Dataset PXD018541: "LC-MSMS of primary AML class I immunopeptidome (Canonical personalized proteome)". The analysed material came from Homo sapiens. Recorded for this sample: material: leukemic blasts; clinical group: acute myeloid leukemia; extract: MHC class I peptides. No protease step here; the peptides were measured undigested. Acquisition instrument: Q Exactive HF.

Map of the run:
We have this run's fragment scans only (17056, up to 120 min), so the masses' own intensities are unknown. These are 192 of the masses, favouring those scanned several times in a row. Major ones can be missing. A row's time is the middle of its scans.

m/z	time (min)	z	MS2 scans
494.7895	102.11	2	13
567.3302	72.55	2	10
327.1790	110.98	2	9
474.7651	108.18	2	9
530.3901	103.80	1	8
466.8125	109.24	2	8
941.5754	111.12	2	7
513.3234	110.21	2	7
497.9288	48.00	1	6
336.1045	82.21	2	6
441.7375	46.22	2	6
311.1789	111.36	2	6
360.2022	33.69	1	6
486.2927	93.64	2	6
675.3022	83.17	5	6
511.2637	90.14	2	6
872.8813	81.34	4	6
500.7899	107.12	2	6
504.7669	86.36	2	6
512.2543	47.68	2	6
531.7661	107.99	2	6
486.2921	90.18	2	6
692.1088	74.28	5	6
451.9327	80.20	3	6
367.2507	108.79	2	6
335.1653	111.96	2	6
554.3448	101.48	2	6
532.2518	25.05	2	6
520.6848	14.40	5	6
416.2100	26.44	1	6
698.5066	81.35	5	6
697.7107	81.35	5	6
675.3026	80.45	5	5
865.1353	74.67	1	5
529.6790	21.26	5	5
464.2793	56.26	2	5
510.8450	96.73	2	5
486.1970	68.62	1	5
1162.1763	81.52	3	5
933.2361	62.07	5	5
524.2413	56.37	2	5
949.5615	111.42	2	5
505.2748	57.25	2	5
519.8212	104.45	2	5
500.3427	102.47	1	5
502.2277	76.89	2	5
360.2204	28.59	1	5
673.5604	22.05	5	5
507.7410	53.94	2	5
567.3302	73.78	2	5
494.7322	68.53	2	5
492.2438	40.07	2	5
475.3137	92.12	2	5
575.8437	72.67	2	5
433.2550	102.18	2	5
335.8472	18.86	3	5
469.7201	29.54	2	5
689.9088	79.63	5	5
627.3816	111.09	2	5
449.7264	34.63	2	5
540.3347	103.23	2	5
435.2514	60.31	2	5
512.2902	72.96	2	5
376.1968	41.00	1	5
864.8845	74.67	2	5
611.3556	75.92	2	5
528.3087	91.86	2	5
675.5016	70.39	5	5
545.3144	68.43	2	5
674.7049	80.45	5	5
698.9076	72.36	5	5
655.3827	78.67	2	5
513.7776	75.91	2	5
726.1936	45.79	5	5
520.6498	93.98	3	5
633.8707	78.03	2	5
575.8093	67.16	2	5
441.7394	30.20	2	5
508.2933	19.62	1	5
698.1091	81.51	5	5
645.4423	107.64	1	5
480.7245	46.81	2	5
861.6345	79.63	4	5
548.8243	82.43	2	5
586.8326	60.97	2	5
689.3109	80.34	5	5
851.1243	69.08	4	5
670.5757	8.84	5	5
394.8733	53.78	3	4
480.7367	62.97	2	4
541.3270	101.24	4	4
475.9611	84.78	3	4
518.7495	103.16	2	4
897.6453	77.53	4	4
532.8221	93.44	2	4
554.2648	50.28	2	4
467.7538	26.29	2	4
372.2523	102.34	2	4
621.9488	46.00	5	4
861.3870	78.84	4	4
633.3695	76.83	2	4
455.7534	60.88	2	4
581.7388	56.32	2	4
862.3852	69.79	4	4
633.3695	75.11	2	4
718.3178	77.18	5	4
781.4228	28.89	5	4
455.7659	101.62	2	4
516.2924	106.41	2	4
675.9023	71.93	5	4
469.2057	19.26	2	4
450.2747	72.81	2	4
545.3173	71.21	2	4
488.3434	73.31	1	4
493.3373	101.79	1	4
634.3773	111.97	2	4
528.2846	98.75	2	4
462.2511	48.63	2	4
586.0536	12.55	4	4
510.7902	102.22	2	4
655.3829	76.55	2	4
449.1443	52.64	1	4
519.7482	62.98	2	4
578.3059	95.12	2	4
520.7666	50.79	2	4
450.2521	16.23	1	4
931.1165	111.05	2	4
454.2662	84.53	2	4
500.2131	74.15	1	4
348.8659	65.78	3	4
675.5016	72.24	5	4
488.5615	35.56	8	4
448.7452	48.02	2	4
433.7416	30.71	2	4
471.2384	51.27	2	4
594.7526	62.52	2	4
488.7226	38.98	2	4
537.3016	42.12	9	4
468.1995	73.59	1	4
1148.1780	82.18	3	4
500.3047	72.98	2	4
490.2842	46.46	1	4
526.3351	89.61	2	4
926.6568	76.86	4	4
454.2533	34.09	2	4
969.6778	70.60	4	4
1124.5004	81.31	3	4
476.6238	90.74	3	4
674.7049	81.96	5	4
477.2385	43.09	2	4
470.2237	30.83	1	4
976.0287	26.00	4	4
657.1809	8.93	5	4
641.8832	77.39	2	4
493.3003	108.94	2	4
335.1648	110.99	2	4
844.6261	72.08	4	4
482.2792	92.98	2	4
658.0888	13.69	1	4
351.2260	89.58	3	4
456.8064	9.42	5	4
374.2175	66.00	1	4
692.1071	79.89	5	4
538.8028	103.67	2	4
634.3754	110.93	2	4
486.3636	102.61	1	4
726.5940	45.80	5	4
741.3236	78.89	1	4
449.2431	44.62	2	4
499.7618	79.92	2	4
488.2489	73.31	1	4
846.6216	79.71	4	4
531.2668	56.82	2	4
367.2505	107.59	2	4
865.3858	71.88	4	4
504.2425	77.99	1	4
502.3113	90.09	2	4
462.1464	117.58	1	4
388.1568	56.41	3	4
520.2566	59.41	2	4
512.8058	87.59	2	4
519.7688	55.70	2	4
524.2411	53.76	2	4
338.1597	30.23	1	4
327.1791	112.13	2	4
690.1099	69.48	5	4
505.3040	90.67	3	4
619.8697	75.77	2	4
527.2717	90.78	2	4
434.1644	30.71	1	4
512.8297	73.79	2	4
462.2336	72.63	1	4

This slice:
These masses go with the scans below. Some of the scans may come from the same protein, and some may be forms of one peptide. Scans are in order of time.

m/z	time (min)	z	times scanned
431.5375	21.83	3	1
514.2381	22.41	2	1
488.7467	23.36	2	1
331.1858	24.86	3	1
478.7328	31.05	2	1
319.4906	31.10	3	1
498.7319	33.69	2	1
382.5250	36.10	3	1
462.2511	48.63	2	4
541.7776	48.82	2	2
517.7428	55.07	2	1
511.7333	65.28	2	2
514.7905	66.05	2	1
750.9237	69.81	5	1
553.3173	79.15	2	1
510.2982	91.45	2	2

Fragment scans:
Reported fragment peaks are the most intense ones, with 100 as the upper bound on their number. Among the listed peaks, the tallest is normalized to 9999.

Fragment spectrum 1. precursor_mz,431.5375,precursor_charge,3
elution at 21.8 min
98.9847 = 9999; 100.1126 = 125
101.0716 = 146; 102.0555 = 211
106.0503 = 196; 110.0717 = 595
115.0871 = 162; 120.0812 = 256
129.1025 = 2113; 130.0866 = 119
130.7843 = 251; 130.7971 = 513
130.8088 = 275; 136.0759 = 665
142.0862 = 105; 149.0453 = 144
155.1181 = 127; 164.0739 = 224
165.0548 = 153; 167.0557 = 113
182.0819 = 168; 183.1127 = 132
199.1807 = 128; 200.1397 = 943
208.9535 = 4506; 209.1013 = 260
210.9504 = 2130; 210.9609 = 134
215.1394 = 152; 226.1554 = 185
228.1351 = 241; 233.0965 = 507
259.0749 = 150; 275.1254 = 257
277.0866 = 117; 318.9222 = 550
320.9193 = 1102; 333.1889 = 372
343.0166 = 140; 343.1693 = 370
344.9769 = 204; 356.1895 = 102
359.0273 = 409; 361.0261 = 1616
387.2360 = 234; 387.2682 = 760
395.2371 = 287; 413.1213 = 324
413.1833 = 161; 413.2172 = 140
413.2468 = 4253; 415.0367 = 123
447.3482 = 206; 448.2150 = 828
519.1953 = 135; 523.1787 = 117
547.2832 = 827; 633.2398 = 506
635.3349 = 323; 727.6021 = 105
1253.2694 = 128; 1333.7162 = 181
Proposed sequence: HHDENLVDRSA
Reliability: 0.90
What each peak is: [(102.0555, "immonium E"), (110.0717, "immonium H"), (275.1254, "b2"), (333.1889, "y3"), (448.2150, "y4"), (519.1953, "b4"), (547.2832, "y5"), (633.2398, "b5")]

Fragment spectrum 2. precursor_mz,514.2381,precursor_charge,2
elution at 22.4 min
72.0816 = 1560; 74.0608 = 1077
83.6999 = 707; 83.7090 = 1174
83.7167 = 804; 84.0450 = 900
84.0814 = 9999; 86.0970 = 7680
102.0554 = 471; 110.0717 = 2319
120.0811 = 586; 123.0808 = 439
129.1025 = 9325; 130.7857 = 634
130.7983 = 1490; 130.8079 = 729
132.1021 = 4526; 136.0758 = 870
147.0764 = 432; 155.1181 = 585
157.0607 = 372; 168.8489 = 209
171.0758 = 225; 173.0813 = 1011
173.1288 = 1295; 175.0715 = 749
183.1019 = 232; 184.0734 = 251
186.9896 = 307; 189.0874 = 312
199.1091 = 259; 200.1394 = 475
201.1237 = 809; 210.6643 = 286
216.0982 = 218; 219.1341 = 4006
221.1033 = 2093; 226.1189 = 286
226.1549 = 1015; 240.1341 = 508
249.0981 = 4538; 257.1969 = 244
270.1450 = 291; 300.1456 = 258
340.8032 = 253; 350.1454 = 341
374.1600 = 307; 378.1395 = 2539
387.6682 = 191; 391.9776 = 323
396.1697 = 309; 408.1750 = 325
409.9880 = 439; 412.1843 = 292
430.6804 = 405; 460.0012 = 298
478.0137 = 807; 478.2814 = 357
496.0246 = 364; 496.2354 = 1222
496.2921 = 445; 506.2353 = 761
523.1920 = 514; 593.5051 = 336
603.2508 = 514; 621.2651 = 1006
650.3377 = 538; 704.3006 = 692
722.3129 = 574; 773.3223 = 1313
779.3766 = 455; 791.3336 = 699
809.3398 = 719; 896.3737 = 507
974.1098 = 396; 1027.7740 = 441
Proposed sequence: (pyro)-QHEKDTSSL
Reliability: 0.99
What each peak is: [(74.0608, "immonium T"), (84.0450, "a1"), (84.0814, "immonium K-NH3"), (86.0970, "immonium L/I"), (102.0554, "immonium E"), (110.0717, "immonium H"), (132.1021, "y1"), (147.0764, "internal SS-CO"), (157.0607, "internal SS-H2O"), (171.0758, "internal TS-H2O"), (175.0715, "internal SS"), (189.0874, "internal TS"), (201.1237, "y2-H2O"), (219.1341, "y2"), (221.1033, "a2"), (249.0981, "b2"), (350.1454, "a3"), (378.1395, "b3"), (396.1697, "b7-H2O²⁺"), (506.2353, "b4"), (603.2508, "b5-H2O"), (621.2651, "b5"), (650.3377, "y6"), (704.3006, "b6-H2O"), (722.3129, "b6"), (779.3766, "y7"), (791.3336, "b7-H2O"), (809.3398, "b7"), (896.3737, "b8")]

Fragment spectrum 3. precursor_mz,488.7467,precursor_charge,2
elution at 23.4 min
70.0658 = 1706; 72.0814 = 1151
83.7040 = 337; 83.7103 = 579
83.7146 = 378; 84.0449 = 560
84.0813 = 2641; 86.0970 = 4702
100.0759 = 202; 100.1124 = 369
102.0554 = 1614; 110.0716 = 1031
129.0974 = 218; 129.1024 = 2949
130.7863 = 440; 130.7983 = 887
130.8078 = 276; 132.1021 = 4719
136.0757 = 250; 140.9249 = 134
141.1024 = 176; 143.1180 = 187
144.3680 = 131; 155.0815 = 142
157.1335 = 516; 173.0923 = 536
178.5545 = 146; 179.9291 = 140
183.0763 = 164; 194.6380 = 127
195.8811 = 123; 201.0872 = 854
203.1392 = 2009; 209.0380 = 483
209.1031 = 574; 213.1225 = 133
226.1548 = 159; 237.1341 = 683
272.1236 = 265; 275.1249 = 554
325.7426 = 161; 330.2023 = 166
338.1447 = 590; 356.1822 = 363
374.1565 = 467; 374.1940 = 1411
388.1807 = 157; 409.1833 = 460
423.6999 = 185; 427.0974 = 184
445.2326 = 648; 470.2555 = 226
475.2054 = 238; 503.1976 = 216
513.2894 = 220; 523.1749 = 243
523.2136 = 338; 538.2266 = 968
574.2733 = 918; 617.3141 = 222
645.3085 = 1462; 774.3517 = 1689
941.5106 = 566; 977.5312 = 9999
Proposed sequence: VHHAEAEAL
Reliability: 0.99
What each peak is: [(72.0814, "immonium V"), (84.0449, "immonium E-H2O"), (86.0970, "immonium L/I"), (102.0554, "immonium E"), (110.0716, "immonium H"), (132.1021, "y1"), (203.1392, "y2"), (237.1341, "b2"), (272.1236, "internal AEA"), (338.1447, "internal HAE"), (356.1822, "b3-H2O"), (374.1940, "b3"), (409.1833, "internal HAEA"), (445.2326, "b4"), (475.2054, "internal HHAE"), (574.2733, "b5"), (617.3141, "a6"), (645.3085, "b6"), (774.3517, "b7")]

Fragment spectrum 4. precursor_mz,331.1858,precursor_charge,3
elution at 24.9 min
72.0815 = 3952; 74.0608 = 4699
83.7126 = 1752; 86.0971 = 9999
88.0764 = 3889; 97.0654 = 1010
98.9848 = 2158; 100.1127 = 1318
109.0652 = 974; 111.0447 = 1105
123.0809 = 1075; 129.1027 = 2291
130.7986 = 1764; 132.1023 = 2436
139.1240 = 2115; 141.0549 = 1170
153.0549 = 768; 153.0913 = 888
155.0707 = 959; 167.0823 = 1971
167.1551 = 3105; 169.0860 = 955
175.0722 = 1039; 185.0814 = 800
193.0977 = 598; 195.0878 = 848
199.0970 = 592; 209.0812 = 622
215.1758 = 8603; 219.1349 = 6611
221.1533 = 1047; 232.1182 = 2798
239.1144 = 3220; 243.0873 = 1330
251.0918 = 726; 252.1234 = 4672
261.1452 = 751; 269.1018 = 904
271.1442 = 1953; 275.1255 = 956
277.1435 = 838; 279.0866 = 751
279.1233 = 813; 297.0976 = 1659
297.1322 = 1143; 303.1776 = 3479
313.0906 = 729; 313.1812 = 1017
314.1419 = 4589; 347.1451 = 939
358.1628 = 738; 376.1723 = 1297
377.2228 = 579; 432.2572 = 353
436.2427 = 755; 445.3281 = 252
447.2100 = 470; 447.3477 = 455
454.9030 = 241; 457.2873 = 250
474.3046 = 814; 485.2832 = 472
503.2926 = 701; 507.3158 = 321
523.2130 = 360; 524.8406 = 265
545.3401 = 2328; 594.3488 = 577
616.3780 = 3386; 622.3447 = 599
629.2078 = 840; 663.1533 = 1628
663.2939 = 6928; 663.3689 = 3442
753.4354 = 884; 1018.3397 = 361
Proposed sequence: THHAARVSL
Reliability: 0.99
What each peak is: [(72.0815, "immonium V"), (74.0608, "a1"), (86.0971, "immonium L/I"), (132.1023, "y1"), (219.1349, "y2"), (239.1144, "b2"), (358.1628, "b3-H2O"), (376.1723, "b3"), (377.2228, "y7²⁺"), (436.2427, "internal HAAR"), (447.2100, "b4"), (474.3046, "y4"), (545.3401, "y5"), (616.3780, "y6"), (753.4354, "y7")]

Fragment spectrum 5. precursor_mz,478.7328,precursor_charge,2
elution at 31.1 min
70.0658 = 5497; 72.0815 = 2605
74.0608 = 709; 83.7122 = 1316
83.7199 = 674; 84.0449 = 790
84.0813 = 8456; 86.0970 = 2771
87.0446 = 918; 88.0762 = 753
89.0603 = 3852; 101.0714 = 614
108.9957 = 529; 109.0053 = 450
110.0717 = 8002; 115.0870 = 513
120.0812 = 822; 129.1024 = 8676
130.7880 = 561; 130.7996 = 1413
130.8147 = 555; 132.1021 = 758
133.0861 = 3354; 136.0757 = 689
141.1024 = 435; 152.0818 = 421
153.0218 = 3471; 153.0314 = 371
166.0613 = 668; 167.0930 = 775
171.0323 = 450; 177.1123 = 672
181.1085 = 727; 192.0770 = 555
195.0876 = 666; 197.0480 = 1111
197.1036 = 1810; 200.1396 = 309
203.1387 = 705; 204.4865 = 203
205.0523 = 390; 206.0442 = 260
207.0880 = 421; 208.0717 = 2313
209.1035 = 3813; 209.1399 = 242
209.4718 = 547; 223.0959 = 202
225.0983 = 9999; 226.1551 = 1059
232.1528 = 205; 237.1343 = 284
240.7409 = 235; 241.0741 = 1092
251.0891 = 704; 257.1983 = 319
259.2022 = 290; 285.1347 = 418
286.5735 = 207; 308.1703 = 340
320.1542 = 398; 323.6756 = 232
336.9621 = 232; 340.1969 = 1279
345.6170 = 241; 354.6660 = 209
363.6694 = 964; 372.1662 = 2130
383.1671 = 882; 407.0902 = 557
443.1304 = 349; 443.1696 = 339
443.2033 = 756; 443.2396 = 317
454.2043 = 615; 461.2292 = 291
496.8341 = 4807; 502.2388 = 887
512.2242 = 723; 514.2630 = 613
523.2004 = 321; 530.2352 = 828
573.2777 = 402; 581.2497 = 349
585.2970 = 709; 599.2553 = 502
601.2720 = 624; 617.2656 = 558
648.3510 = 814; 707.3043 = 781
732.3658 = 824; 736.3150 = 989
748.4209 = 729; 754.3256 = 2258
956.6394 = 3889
Proposed sequence: SHFASSHAL
Reliability: 0.99
What each peak is: [(86.0970, "immonium L/I"), (110.0717, "immonium H"), (120.0812, "immonium F"), (132.1021, "y1"), (197.1036, "a2"), (203.1387, "y2"), (207.0880, "b2-H2O"), (225.0983, "b2"), (340.1969, "y3"), (372.1662, "b3"), (383.1671, "internal ASSH"), (443.2033, "b4"), (502.2388, "a5"), (512.2242, "b5-H2O"), (514.2630, "y5"), (530.2352, "b5"), (585.2970, "y6"), (599.2553, "b6-H2O"), (617.2656, "b6"), (732.3658, "y7"), (736.3150, "b7-H2O"), (754.3256, "b7")]

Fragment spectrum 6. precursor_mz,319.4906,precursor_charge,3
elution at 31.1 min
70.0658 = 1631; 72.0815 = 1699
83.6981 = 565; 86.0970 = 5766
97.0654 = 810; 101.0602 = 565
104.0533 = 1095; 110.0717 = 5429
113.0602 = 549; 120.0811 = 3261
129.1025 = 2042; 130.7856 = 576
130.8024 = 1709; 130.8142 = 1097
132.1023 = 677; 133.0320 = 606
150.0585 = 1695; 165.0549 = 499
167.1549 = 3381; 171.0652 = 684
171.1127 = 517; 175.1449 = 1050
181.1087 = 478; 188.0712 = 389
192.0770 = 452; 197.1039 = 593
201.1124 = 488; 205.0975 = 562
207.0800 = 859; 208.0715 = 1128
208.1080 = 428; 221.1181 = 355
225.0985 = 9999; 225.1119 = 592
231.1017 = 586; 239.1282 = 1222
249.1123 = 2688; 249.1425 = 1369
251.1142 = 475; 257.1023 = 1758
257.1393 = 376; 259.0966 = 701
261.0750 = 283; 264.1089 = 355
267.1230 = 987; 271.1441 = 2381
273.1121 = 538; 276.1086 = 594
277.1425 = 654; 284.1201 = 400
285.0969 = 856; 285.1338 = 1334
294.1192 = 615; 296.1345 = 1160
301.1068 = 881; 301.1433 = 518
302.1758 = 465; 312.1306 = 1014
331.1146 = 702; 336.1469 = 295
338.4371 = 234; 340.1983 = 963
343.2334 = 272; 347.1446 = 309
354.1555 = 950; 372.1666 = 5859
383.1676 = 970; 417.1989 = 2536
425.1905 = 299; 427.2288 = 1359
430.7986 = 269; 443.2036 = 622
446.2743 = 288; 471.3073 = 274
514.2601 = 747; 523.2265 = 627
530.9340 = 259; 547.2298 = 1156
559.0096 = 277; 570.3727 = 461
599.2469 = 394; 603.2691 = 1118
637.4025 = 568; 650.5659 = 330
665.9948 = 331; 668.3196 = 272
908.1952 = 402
The same neutral mass as scan 5, at another charge and at about the same time. Recurring here: scan 5's b2, b3, b4, y1, y3 and y5.
Proposed sequence: SHFASSHAL
Reliability: 0.99
What each peak is: [(86.0970, "immonium L/I"), (110.0717, "immonium H"), (120.0811, "immonium F"), (132.1023, "y1"), (197.1039, "a2"), (225.0985, "b2"), (294.1192, "internal SSH-H2O"), (296.1345, "internal SHA"), (312.1306, "internal SSH"), (340.1983, "y3"), (354.1555, "b3-H2O"), (372.1666, "b3"), (383.1676, "internal ASSH"), (425.1905, "b4-H2O"), (427.2288, "y4"), (443.2036, "b4"), (514.2601, "y5")]

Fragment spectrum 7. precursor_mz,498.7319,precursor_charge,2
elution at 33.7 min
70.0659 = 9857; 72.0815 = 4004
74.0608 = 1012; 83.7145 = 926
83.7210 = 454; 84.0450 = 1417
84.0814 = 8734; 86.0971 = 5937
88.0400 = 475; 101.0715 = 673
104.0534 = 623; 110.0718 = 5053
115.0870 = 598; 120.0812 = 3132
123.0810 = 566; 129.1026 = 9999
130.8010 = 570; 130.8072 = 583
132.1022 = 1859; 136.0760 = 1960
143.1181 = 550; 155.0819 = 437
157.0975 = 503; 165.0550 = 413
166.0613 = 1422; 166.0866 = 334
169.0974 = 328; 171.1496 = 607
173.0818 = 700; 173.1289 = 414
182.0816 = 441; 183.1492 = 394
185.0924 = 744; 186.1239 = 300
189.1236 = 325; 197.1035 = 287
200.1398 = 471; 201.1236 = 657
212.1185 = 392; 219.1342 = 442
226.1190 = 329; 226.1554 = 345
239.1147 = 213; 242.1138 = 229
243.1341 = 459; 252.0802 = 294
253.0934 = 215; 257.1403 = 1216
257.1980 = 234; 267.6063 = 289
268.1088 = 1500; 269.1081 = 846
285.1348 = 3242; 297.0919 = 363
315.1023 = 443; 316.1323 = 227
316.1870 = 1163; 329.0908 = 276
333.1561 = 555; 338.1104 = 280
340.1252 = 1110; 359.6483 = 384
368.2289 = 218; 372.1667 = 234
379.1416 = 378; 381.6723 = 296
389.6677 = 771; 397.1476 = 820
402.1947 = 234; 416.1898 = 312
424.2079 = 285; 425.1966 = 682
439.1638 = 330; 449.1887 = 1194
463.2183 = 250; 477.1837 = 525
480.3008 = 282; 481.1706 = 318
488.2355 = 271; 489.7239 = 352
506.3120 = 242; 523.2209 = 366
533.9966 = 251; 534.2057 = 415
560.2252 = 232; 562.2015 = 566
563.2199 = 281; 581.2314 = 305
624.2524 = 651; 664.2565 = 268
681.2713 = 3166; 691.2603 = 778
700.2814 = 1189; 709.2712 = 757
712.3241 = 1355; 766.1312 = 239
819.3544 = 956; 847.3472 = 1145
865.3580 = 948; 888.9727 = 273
Proposed sequence: FHSHDGPSL
Reliability: 0.99
What each peak is: [(70.0659, "immonium P"), (86.0971, "immonium L/I"), (88.0400, "immonium D"), (110.0718, "immonium H"), (120.0812, "immonium F"), (132.1022, "y1"), (155.0819, "internal GP"), (157.0975, "internal PS-CO"), (185.0924, "internal PS"), (201.1236, "y2-H2O"), (219.1342, "y2"), (242.1138, "internal GPS"), (253.0934, "internal HD"), (257.1403, "a2"), (285.1348, "b2"), (316.1870, "y3"), (340.1252, "internal SHD"), (372.1667, "b3"), (389.6677, "b7²⁺"), (397.1476, "internal SHDG"), (416.1898, "y8-H2O²⁺"), (425.1966, "y8²⁺"), (477.1837, "internal HSHD"), (488.2355, "y5"), (489.7239, "precursor-H2O²⁺"), (624.2524, "b5"), (681.2713, "b6"), (712.3241, "y7"), (847.3472, "b8-H2O"), (865.3580, "b8")]

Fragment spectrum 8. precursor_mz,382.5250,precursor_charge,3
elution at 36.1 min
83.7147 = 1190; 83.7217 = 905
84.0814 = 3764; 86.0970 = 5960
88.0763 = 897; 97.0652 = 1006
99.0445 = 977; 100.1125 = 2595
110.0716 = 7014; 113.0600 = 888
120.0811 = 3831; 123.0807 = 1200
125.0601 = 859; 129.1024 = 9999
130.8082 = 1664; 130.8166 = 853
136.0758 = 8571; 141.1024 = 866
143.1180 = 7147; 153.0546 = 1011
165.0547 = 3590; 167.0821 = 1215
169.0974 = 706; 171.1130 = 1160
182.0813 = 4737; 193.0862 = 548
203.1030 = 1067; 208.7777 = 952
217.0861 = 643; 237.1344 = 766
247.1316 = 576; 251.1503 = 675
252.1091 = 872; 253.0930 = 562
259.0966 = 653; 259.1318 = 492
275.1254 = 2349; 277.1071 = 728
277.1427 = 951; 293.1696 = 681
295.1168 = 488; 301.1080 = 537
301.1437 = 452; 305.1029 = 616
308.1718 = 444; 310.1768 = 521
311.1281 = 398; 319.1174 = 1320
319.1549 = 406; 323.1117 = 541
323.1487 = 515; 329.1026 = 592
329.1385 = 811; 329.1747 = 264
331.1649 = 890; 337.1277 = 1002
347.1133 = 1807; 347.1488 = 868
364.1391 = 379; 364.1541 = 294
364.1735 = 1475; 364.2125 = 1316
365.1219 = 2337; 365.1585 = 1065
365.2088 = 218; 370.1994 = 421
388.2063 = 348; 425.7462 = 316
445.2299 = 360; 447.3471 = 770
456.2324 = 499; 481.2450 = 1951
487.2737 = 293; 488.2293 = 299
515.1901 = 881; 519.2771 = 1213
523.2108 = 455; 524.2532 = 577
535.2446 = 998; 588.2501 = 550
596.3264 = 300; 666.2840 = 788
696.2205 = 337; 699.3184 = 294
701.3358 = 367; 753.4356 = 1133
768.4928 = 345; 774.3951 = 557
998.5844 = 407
Proposed sequence: AVHHLM(ox)MKY
Reliability: 0.60
Alternative assignments: AVHHLMM(ox)KY (0.40)
Localization is not certain.
What each peak is (best match): [(84.0814, "immonium K-NH3"), (86.0970, "immonium L/I"), (110.0716, "immonium H"), (136.0758, "immonium Y"), (143.1180, "a2"), (171.1130, "b2"), (182.0813, "y1"), (308.1718, "b3"), (310.1768, "y2"), (388.2063, "internal HHL"), (445.2299, "b4"), (456.2324, "y7-CH4SO²⁺"), (488.2293, "y7²⁺"), (524.2532, "y4-CH4SO"), (535.2446, "internal HHLM(ox)"), (588.2501, "y4"), (701.3358, "y5"), (774.3951, "y6-CH4SO")]

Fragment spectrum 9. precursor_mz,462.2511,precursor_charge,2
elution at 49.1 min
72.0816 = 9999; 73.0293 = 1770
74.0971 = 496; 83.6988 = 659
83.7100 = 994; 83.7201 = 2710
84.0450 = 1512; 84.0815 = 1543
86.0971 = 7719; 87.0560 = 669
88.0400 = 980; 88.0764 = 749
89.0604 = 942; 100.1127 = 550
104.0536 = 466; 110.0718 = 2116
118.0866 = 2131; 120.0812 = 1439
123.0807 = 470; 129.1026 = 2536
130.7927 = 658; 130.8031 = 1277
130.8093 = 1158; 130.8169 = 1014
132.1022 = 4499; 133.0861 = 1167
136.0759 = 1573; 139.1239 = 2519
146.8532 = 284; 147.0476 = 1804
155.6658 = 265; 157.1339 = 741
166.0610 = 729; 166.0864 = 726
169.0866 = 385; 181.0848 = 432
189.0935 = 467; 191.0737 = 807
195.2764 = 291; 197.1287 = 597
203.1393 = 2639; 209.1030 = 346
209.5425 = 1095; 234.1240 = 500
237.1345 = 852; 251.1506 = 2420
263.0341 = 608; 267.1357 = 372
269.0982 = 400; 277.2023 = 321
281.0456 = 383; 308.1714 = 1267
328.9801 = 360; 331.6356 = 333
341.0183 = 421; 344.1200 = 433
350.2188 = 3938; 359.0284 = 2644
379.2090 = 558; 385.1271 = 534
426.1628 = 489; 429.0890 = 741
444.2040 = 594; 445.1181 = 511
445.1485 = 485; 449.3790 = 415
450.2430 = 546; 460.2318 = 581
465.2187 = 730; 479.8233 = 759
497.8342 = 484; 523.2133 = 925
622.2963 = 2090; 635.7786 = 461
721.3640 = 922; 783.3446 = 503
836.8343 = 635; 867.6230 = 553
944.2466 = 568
Proposed sequence: VHAAADGVAL
Reliability: 0.99
What each peak is: [(72.0816, "immonium V"), (86.0971, "immonium L/I"), (88.0400, "immonium D"), (110.0718, "immonium H"), (132.1022, "y1"), (203.1393, "y2"), (237.1345, "b2"), (308.1714, "b3"), (379.2090, "b4"), (450.2430, "b5"), (622.2963, "b7"), (721.3640, "b8")]

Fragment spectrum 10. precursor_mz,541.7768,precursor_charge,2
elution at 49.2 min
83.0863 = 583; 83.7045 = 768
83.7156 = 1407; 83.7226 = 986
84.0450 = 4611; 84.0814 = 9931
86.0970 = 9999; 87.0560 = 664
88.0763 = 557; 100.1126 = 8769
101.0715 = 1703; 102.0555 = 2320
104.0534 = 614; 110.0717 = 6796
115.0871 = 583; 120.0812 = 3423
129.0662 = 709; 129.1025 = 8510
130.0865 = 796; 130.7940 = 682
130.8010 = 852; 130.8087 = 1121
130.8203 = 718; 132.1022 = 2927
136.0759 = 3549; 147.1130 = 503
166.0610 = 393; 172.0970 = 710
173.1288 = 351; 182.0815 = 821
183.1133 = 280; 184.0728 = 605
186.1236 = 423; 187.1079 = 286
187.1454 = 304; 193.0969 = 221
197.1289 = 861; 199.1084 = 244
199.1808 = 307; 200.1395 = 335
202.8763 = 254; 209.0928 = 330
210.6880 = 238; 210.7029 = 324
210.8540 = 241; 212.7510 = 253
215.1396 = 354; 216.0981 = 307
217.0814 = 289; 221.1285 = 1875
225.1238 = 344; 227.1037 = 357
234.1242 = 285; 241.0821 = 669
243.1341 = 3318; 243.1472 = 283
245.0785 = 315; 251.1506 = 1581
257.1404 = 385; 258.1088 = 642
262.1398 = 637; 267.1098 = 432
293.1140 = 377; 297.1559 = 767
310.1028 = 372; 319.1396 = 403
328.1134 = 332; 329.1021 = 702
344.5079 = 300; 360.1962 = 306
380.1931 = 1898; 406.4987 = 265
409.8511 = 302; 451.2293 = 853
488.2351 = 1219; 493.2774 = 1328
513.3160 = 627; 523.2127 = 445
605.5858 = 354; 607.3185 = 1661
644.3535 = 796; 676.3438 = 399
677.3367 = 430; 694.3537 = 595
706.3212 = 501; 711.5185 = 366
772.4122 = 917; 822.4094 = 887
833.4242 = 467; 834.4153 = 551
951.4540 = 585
Proposed sequence: LHEINSQEL
Reliability: 0.99
What each peak is: [(84.0450, "immonium E-H2O"), (86.0970, "immonium L/I"), (87.0560, "immonium N"), (101.0715, "immonium Q"), (102.0555, "immonium E"), (110.0717, "immonium H"), (132.1022, "y1"), (243.1341, "y2-H2O"), (251.1506, "b2"), (380.1931, "b3"), (493.2774, "b4"), (607.3185, "b5"), (676.3438, "b6-H2O"), (694.3537, "b6"), (822.4094, "b7"), (951.4540, "b8")]

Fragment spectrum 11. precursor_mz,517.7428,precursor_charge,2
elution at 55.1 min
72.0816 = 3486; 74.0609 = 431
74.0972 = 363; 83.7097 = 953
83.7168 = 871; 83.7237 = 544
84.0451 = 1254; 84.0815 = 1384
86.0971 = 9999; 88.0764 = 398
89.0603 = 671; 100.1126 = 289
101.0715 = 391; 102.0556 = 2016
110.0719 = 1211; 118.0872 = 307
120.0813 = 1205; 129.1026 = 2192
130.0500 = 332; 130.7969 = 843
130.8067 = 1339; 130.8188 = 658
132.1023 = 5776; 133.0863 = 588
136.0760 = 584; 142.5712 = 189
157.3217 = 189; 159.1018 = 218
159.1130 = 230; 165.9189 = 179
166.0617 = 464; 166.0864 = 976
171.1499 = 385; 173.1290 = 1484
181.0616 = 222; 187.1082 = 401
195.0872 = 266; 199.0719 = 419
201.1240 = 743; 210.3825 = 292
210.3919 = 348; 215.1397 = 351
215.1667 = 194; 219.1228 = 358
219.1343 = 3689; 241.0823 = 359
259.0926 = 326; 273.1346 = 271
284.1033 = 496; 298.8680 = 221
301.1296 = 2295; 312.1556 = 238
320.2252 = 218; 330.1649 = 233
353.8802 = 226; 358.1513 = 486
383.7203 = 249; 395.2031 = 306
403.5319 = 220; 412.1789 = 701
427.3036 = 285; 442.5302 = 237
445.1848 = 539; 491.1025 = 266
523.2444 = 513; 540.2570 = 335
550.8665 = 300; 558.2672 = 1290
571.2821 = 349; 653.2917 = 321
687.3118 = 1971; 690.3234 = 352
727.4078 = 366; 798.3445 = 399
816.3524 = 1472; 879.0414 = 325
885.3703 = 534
Proposed sequence: YHGSLEESL
Reliability: 0.99
What each peak is: [(84.0451, "immonium E-H2O"), (86.0971, "immonium L/I"), (102.0556, "immonium E"), (110.0719, "immonium H"), (132.1023, "y1"), (136.0760, "immonium Y"), (195.0872, "internal HG"), (201.1240, "y2-H2O"), (219.1343, "y2"), (241.0823, "internal EE-H2O"), (259.0926, "internal EE"), (273.1346, "a2"), (301.1296, "b2"), (330.1649, "y3-H2O"), (358.1513, "b3"), (395.2031, "internal HGSL"), (445.1848, "b4"), (540.2570, "b5-H2O"), (558.2672, "b5"), (687.3118, "b6"), (798.3445, "b7-H2O"), (816.3524, "b7"), (885.3703, "b8-H2O")]

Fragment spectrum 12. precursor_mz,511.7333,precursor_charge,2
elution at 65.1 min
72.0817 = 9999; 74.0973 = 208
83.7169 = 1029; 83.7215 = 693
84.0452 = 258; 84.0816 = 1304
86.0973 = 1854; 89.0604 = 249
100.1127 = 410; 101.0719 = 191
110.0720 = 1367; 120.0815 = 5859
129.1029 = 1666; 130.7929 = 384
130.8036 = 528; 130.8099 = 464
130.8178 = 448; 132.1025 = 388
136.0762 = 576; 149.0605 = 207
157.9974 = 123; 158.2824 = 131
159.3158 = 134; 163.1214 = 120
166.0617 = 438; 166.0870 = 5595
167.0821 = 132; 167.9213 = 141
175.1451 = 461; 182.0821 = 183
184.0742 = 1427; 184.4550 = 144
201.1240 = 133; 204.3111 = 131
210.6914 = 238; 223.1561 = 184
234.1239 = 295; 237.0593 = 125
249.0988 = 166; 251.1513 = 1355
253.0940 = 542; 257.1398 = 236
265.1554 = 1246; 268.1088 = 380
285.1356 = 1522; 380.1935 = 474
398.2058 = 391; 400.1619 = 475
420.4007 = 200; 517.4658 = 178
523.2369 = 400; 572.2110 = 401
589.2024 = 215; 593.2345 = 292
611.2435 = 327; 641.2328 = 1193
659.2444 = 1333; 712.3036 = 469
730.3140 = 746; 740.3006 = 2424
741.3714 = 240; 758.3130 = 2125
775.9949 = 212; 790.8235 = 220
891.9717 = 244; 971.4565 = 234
Proposed sequence: FHDGDSVVF
Reliability: 0.99
What each peak is: [(72.0817, "immonium V"), (110.0720, "immonium H"), (120.0815, "immonium F"), (166.0870, "y1"), (253.0940, "internal HD"), (257.1398, "a2"), (265.1554, "y2"), (285.1356, "b2"), (400.1619, "b3"), (572.2110, "b5"), (641.2328, "b6-H2O"), (659.2444, "b6"), (730.3140, "a7"), (740.3006, "b7-H2O"), (758.3130, "b7")]

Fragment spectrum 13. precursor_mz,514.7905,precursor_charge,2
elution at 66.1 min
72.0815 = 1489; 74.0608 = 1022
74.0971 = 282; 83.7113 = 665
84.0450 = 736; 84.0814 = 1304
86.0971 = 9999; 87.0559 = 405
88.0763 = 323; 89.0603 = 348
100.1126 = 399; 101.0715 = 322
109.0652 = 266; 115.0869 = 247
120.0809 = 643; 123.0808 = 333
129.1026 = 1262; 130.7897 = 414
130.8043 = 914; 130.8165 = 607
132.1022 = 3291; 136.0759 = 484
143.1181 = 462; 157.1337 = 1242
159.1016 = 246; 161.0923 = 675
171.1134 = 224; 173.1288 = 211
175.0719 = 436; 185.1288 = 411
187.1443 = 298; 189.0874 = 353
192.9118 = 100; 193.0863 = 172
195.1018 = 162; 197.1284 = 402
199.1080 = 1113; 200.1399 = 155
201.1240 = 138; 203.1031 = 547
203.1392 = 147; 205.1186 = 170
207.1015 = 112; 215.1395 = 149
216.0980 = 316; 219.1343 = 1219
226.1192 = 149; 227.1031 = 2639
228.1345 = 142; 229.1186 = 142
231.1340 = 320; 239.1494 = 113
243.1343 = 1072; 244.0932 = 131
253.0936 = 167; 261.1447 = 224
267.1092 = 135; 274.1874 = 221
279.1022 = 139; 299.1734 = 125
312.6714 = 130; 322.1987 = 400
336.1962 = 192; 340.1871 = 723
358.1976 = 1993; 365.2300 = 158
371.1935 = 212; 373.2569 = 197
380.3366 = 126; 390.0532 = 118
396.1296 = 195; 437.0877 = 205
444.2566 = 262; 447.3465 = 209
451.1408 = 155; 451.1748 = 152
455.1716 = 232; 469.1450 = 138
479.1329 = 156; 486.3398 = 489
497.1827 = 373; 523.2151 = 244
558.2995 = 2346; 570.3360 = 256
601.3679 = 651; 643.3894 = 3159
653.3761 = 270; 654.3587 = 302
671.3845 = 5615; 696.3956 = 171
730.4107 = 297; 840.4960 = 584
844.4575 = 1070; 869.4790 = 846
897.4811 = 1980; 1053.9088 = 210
Proposed sequence: TSVRNLPEL
Reliability: 0.99
What each peak is: [(72.0815, "immonium V"), (74.0608, "a1"), (84.0450, "immonium E-H2O"), (86.0971, "immonium L/I"), (87.0559, "immonium N"), (132.1022, "y1"), (161.0923, "a2"), (189.0874, "b2"), (199.1080, "internal PE-CO"), (200.1399, "internal NL-CO"), (227.1031, "internal PE"), (228.1345, "internal NL"), (243.1343, "y2-H2O"), (261.1447, "y2"), (336.1962, "b6²⁺"), (340.1871, "y3-H2O"), (358.1976, "y3"), (444.2566, "b4"), (558.2995, "b5"), (643.3894, "a6"), (653.3761, "b6-H2O"), (654.3587, "b6-NH3"), (671.3845, "b6"), (840.4960, "y7"), (897.4811, "b8")]

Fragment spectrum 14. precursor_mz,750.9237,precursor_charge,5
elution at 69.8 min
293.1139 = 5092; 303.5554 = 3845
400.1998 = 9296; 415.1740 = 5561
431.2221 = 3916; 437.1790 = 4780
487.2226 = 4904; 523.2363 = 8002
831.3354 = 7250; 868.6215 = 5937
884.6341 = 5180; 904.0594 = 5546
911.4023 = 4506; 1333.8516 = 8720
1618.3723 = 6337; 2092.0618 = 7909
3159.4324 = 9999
Proposed sequence: unassigned

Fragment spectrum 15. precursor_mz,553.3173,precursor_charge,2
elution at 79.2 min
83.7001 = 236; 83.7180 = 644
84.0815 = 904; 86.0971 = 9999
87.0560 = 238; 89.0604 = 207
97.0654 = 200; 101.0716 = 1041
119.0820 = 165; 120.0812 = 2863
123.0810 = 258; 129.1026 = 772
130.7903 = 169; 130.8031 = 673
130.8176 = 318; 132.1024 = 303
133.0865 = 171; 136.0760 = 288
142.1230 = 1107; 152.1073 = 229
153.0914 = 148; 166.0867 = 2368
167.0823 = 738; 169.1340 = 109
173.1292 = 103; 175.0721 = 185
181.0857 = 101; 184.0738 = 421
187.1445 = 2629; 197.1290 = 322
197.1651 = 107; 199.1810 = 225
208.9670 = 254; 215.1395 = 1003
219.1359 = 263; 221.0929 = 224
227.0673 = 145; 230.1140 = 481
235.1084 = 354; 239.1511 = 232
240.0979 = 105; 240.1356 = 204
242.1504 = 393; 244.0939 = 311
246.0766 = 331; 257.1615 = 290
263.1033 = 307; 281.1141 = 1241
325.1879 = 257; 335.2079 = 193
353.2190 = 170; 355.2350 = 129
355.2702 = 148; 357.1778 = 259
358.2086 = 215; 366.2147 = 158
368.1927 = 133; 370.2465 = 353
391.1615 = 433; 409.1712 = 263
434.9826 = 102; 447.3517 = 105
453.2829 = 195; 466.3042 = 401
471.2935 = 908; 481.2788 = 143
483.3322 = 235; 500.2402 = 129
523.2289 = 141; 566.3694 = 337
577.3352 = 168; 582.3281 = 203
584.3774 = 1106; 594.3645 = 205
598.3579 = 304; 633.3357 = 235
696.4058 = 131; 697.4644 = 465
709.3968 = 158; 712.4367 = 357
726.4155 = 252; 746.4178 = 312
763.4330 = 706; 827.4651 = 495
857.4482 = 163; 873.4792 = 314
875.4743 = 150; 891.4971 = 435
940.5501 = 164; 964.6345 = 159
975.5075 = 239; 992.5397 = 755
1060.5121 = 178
Proposed sequence: ITQKLLQDF
Reliability: 0.99
What each peak is: [(84.0815, "immonium K-NH3"), (86.0971, "immonium L/I"), (101.0716, "immonium Q"), (120.0812, "immonium F"), (166.0867, "y1"), (187.1445, "a2"), (197.1290, "b2-H2O"), (215.1395, "b2"), (230.1140, "internal TQ"), (242.1504, "internal LQ"), (244.0939, "internal QD"), (257.1615, "internal QK"), (263.1033, "y2-H2O"), (281.1141, "y2"), (325.1879, "b3-H2O"), (355.2350, "internal LLQ"), (355.2702, "internal KLL"), (357.1778, "internal LQD"), (358.2086, "internal TQK"), (370.2465, "internal QKL"), (391.1615, "y3-H2O"), (409.1712, "y3"), (453.2829, "b4-H2O"), (471.2935, "b4"), (483.3322, "internal QKLL"), (566.3694, "b5-H2O"), (584.3774, "b5"), (697.4644, "b6"), (746.4178, "y6-NH3"), (763.4330, "y6"), (873.4792, "y7-H2O"), (891.4971, "y7"), (940.5501, "b8"), (975.5075, "y8-NH3"), (992.5397, "y8")]

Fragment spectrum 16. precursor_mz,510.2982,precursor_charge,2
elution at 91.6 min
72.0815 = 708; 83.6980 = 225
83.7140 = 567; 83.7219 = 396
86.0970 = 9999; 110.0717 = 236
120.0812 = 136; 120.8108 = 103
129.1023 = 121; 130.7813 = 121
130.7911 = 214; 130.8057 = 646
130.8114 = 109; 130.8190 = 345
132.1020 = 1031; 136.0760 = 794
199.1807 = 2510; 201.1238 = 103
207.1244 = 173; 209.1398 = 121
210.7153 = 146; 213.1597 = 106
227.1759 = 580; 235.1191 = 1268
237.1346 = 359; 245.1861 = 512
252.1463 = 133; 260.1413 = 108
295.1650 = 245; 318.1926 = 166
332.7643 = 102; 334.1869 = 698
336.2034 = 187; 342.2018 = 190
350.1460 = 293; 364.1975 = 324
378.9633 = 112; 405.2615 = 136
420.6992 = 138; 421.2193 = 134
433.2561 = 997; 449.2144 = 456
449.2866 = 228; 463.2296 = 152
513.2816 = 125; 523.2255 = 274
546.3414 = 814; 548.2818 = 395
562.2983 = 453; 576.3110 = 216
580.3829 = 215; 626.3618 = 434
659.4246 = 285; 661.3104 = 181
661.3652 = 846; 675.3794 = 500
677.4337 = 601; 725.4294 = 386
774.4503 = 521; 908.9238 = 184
Proposed sequence: VHVLPEVGGI
Reliability: 0.99
What each peak is: [(72.0815, "immonium V"), (86.0970, "immonium L/I"), (110.0717, "immonium H"), (132.1020, "y1"), (209.1398, "a2"), (213.1597, "internal VL"), (237.1346, "b2"), (318.1926, "b3-H2O"), (336.2034, "b3"), (449.2866, "b4"), (546.3414, "b5"), (675.3794, "b6"), (774.4503, "b7")]
Probable second peptide in the scan: ILDPHVVLL [z=2] - b2 227.1759, y2 245.1861, b3 342.2018, b5 576.3110, y5 580.3829, y6 677.4337

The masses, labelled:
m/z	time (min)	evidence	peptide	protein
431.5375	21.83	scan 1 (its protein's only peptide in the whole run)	HHDENLVDRSA	FTO (rests on one peptide)
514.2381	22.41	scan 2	(pyro)-QHEKDTSSL	RUFY1
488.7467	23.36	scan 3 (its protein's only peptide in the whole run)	VHHAEAEAL	MBLAC2 (rests on one peptide)
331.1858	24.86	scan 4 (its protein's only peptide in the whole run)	THHAARVSL	KMT5C (rests on one peptide)
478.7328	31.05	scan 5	SHFASSHAL	PRKDC
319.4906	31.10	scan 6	SHFASSHAL	PRKDC
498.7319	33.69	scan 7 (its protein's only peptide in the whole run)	FHSHDGPSL	SLC30A7 (rests on one peptide)
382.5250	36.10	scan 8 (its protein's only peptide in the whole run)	AVHHLM(ox)MKY (site uncertain)	CMBL (rests on one peptide)
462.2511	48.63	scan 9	VHAAADGVAL	SLC39A9
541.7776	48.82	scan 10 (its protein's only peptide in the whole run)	LHEINSQEL	NUP133 (rests on one peptide)
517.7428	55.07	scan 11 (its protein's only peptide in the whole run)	YHGSLEESL	HIVEP2 (rests on one peptide)
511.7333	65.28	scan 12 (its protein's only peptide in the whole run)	FHDGDSVVF	APEH (rests on one peptide)
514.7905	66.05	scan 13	TSVRNLPEL	RUFY1
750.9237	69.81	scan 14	unknown	-
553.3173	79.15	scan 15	ITQKLLQDF	PRKDC
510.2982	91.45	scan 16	VHVLPEVGGI	SLC39A9

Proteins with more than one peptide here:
- Scans 2 and 13: 2 peptides of RUN and FYVE domain-containing protein 1 (RUFY1, Q96T51). These scans cover residues 192-200 and 566-574 of its 708 residues.
- Scans 5, 6 and 15: 2 peptides of DNA-dependent protein kinase catalytic subunit (PRKDC, P78527). These scans cover residues 2832-2840 and 3902-3910 of its 4128 residues.
- Scans 9 and 16: 2 peptides of Zinc transporter ZIP9 (SLC39A9, Q9NUM3). These scans cover residues 154-163 and 260-269 of its 307 residues.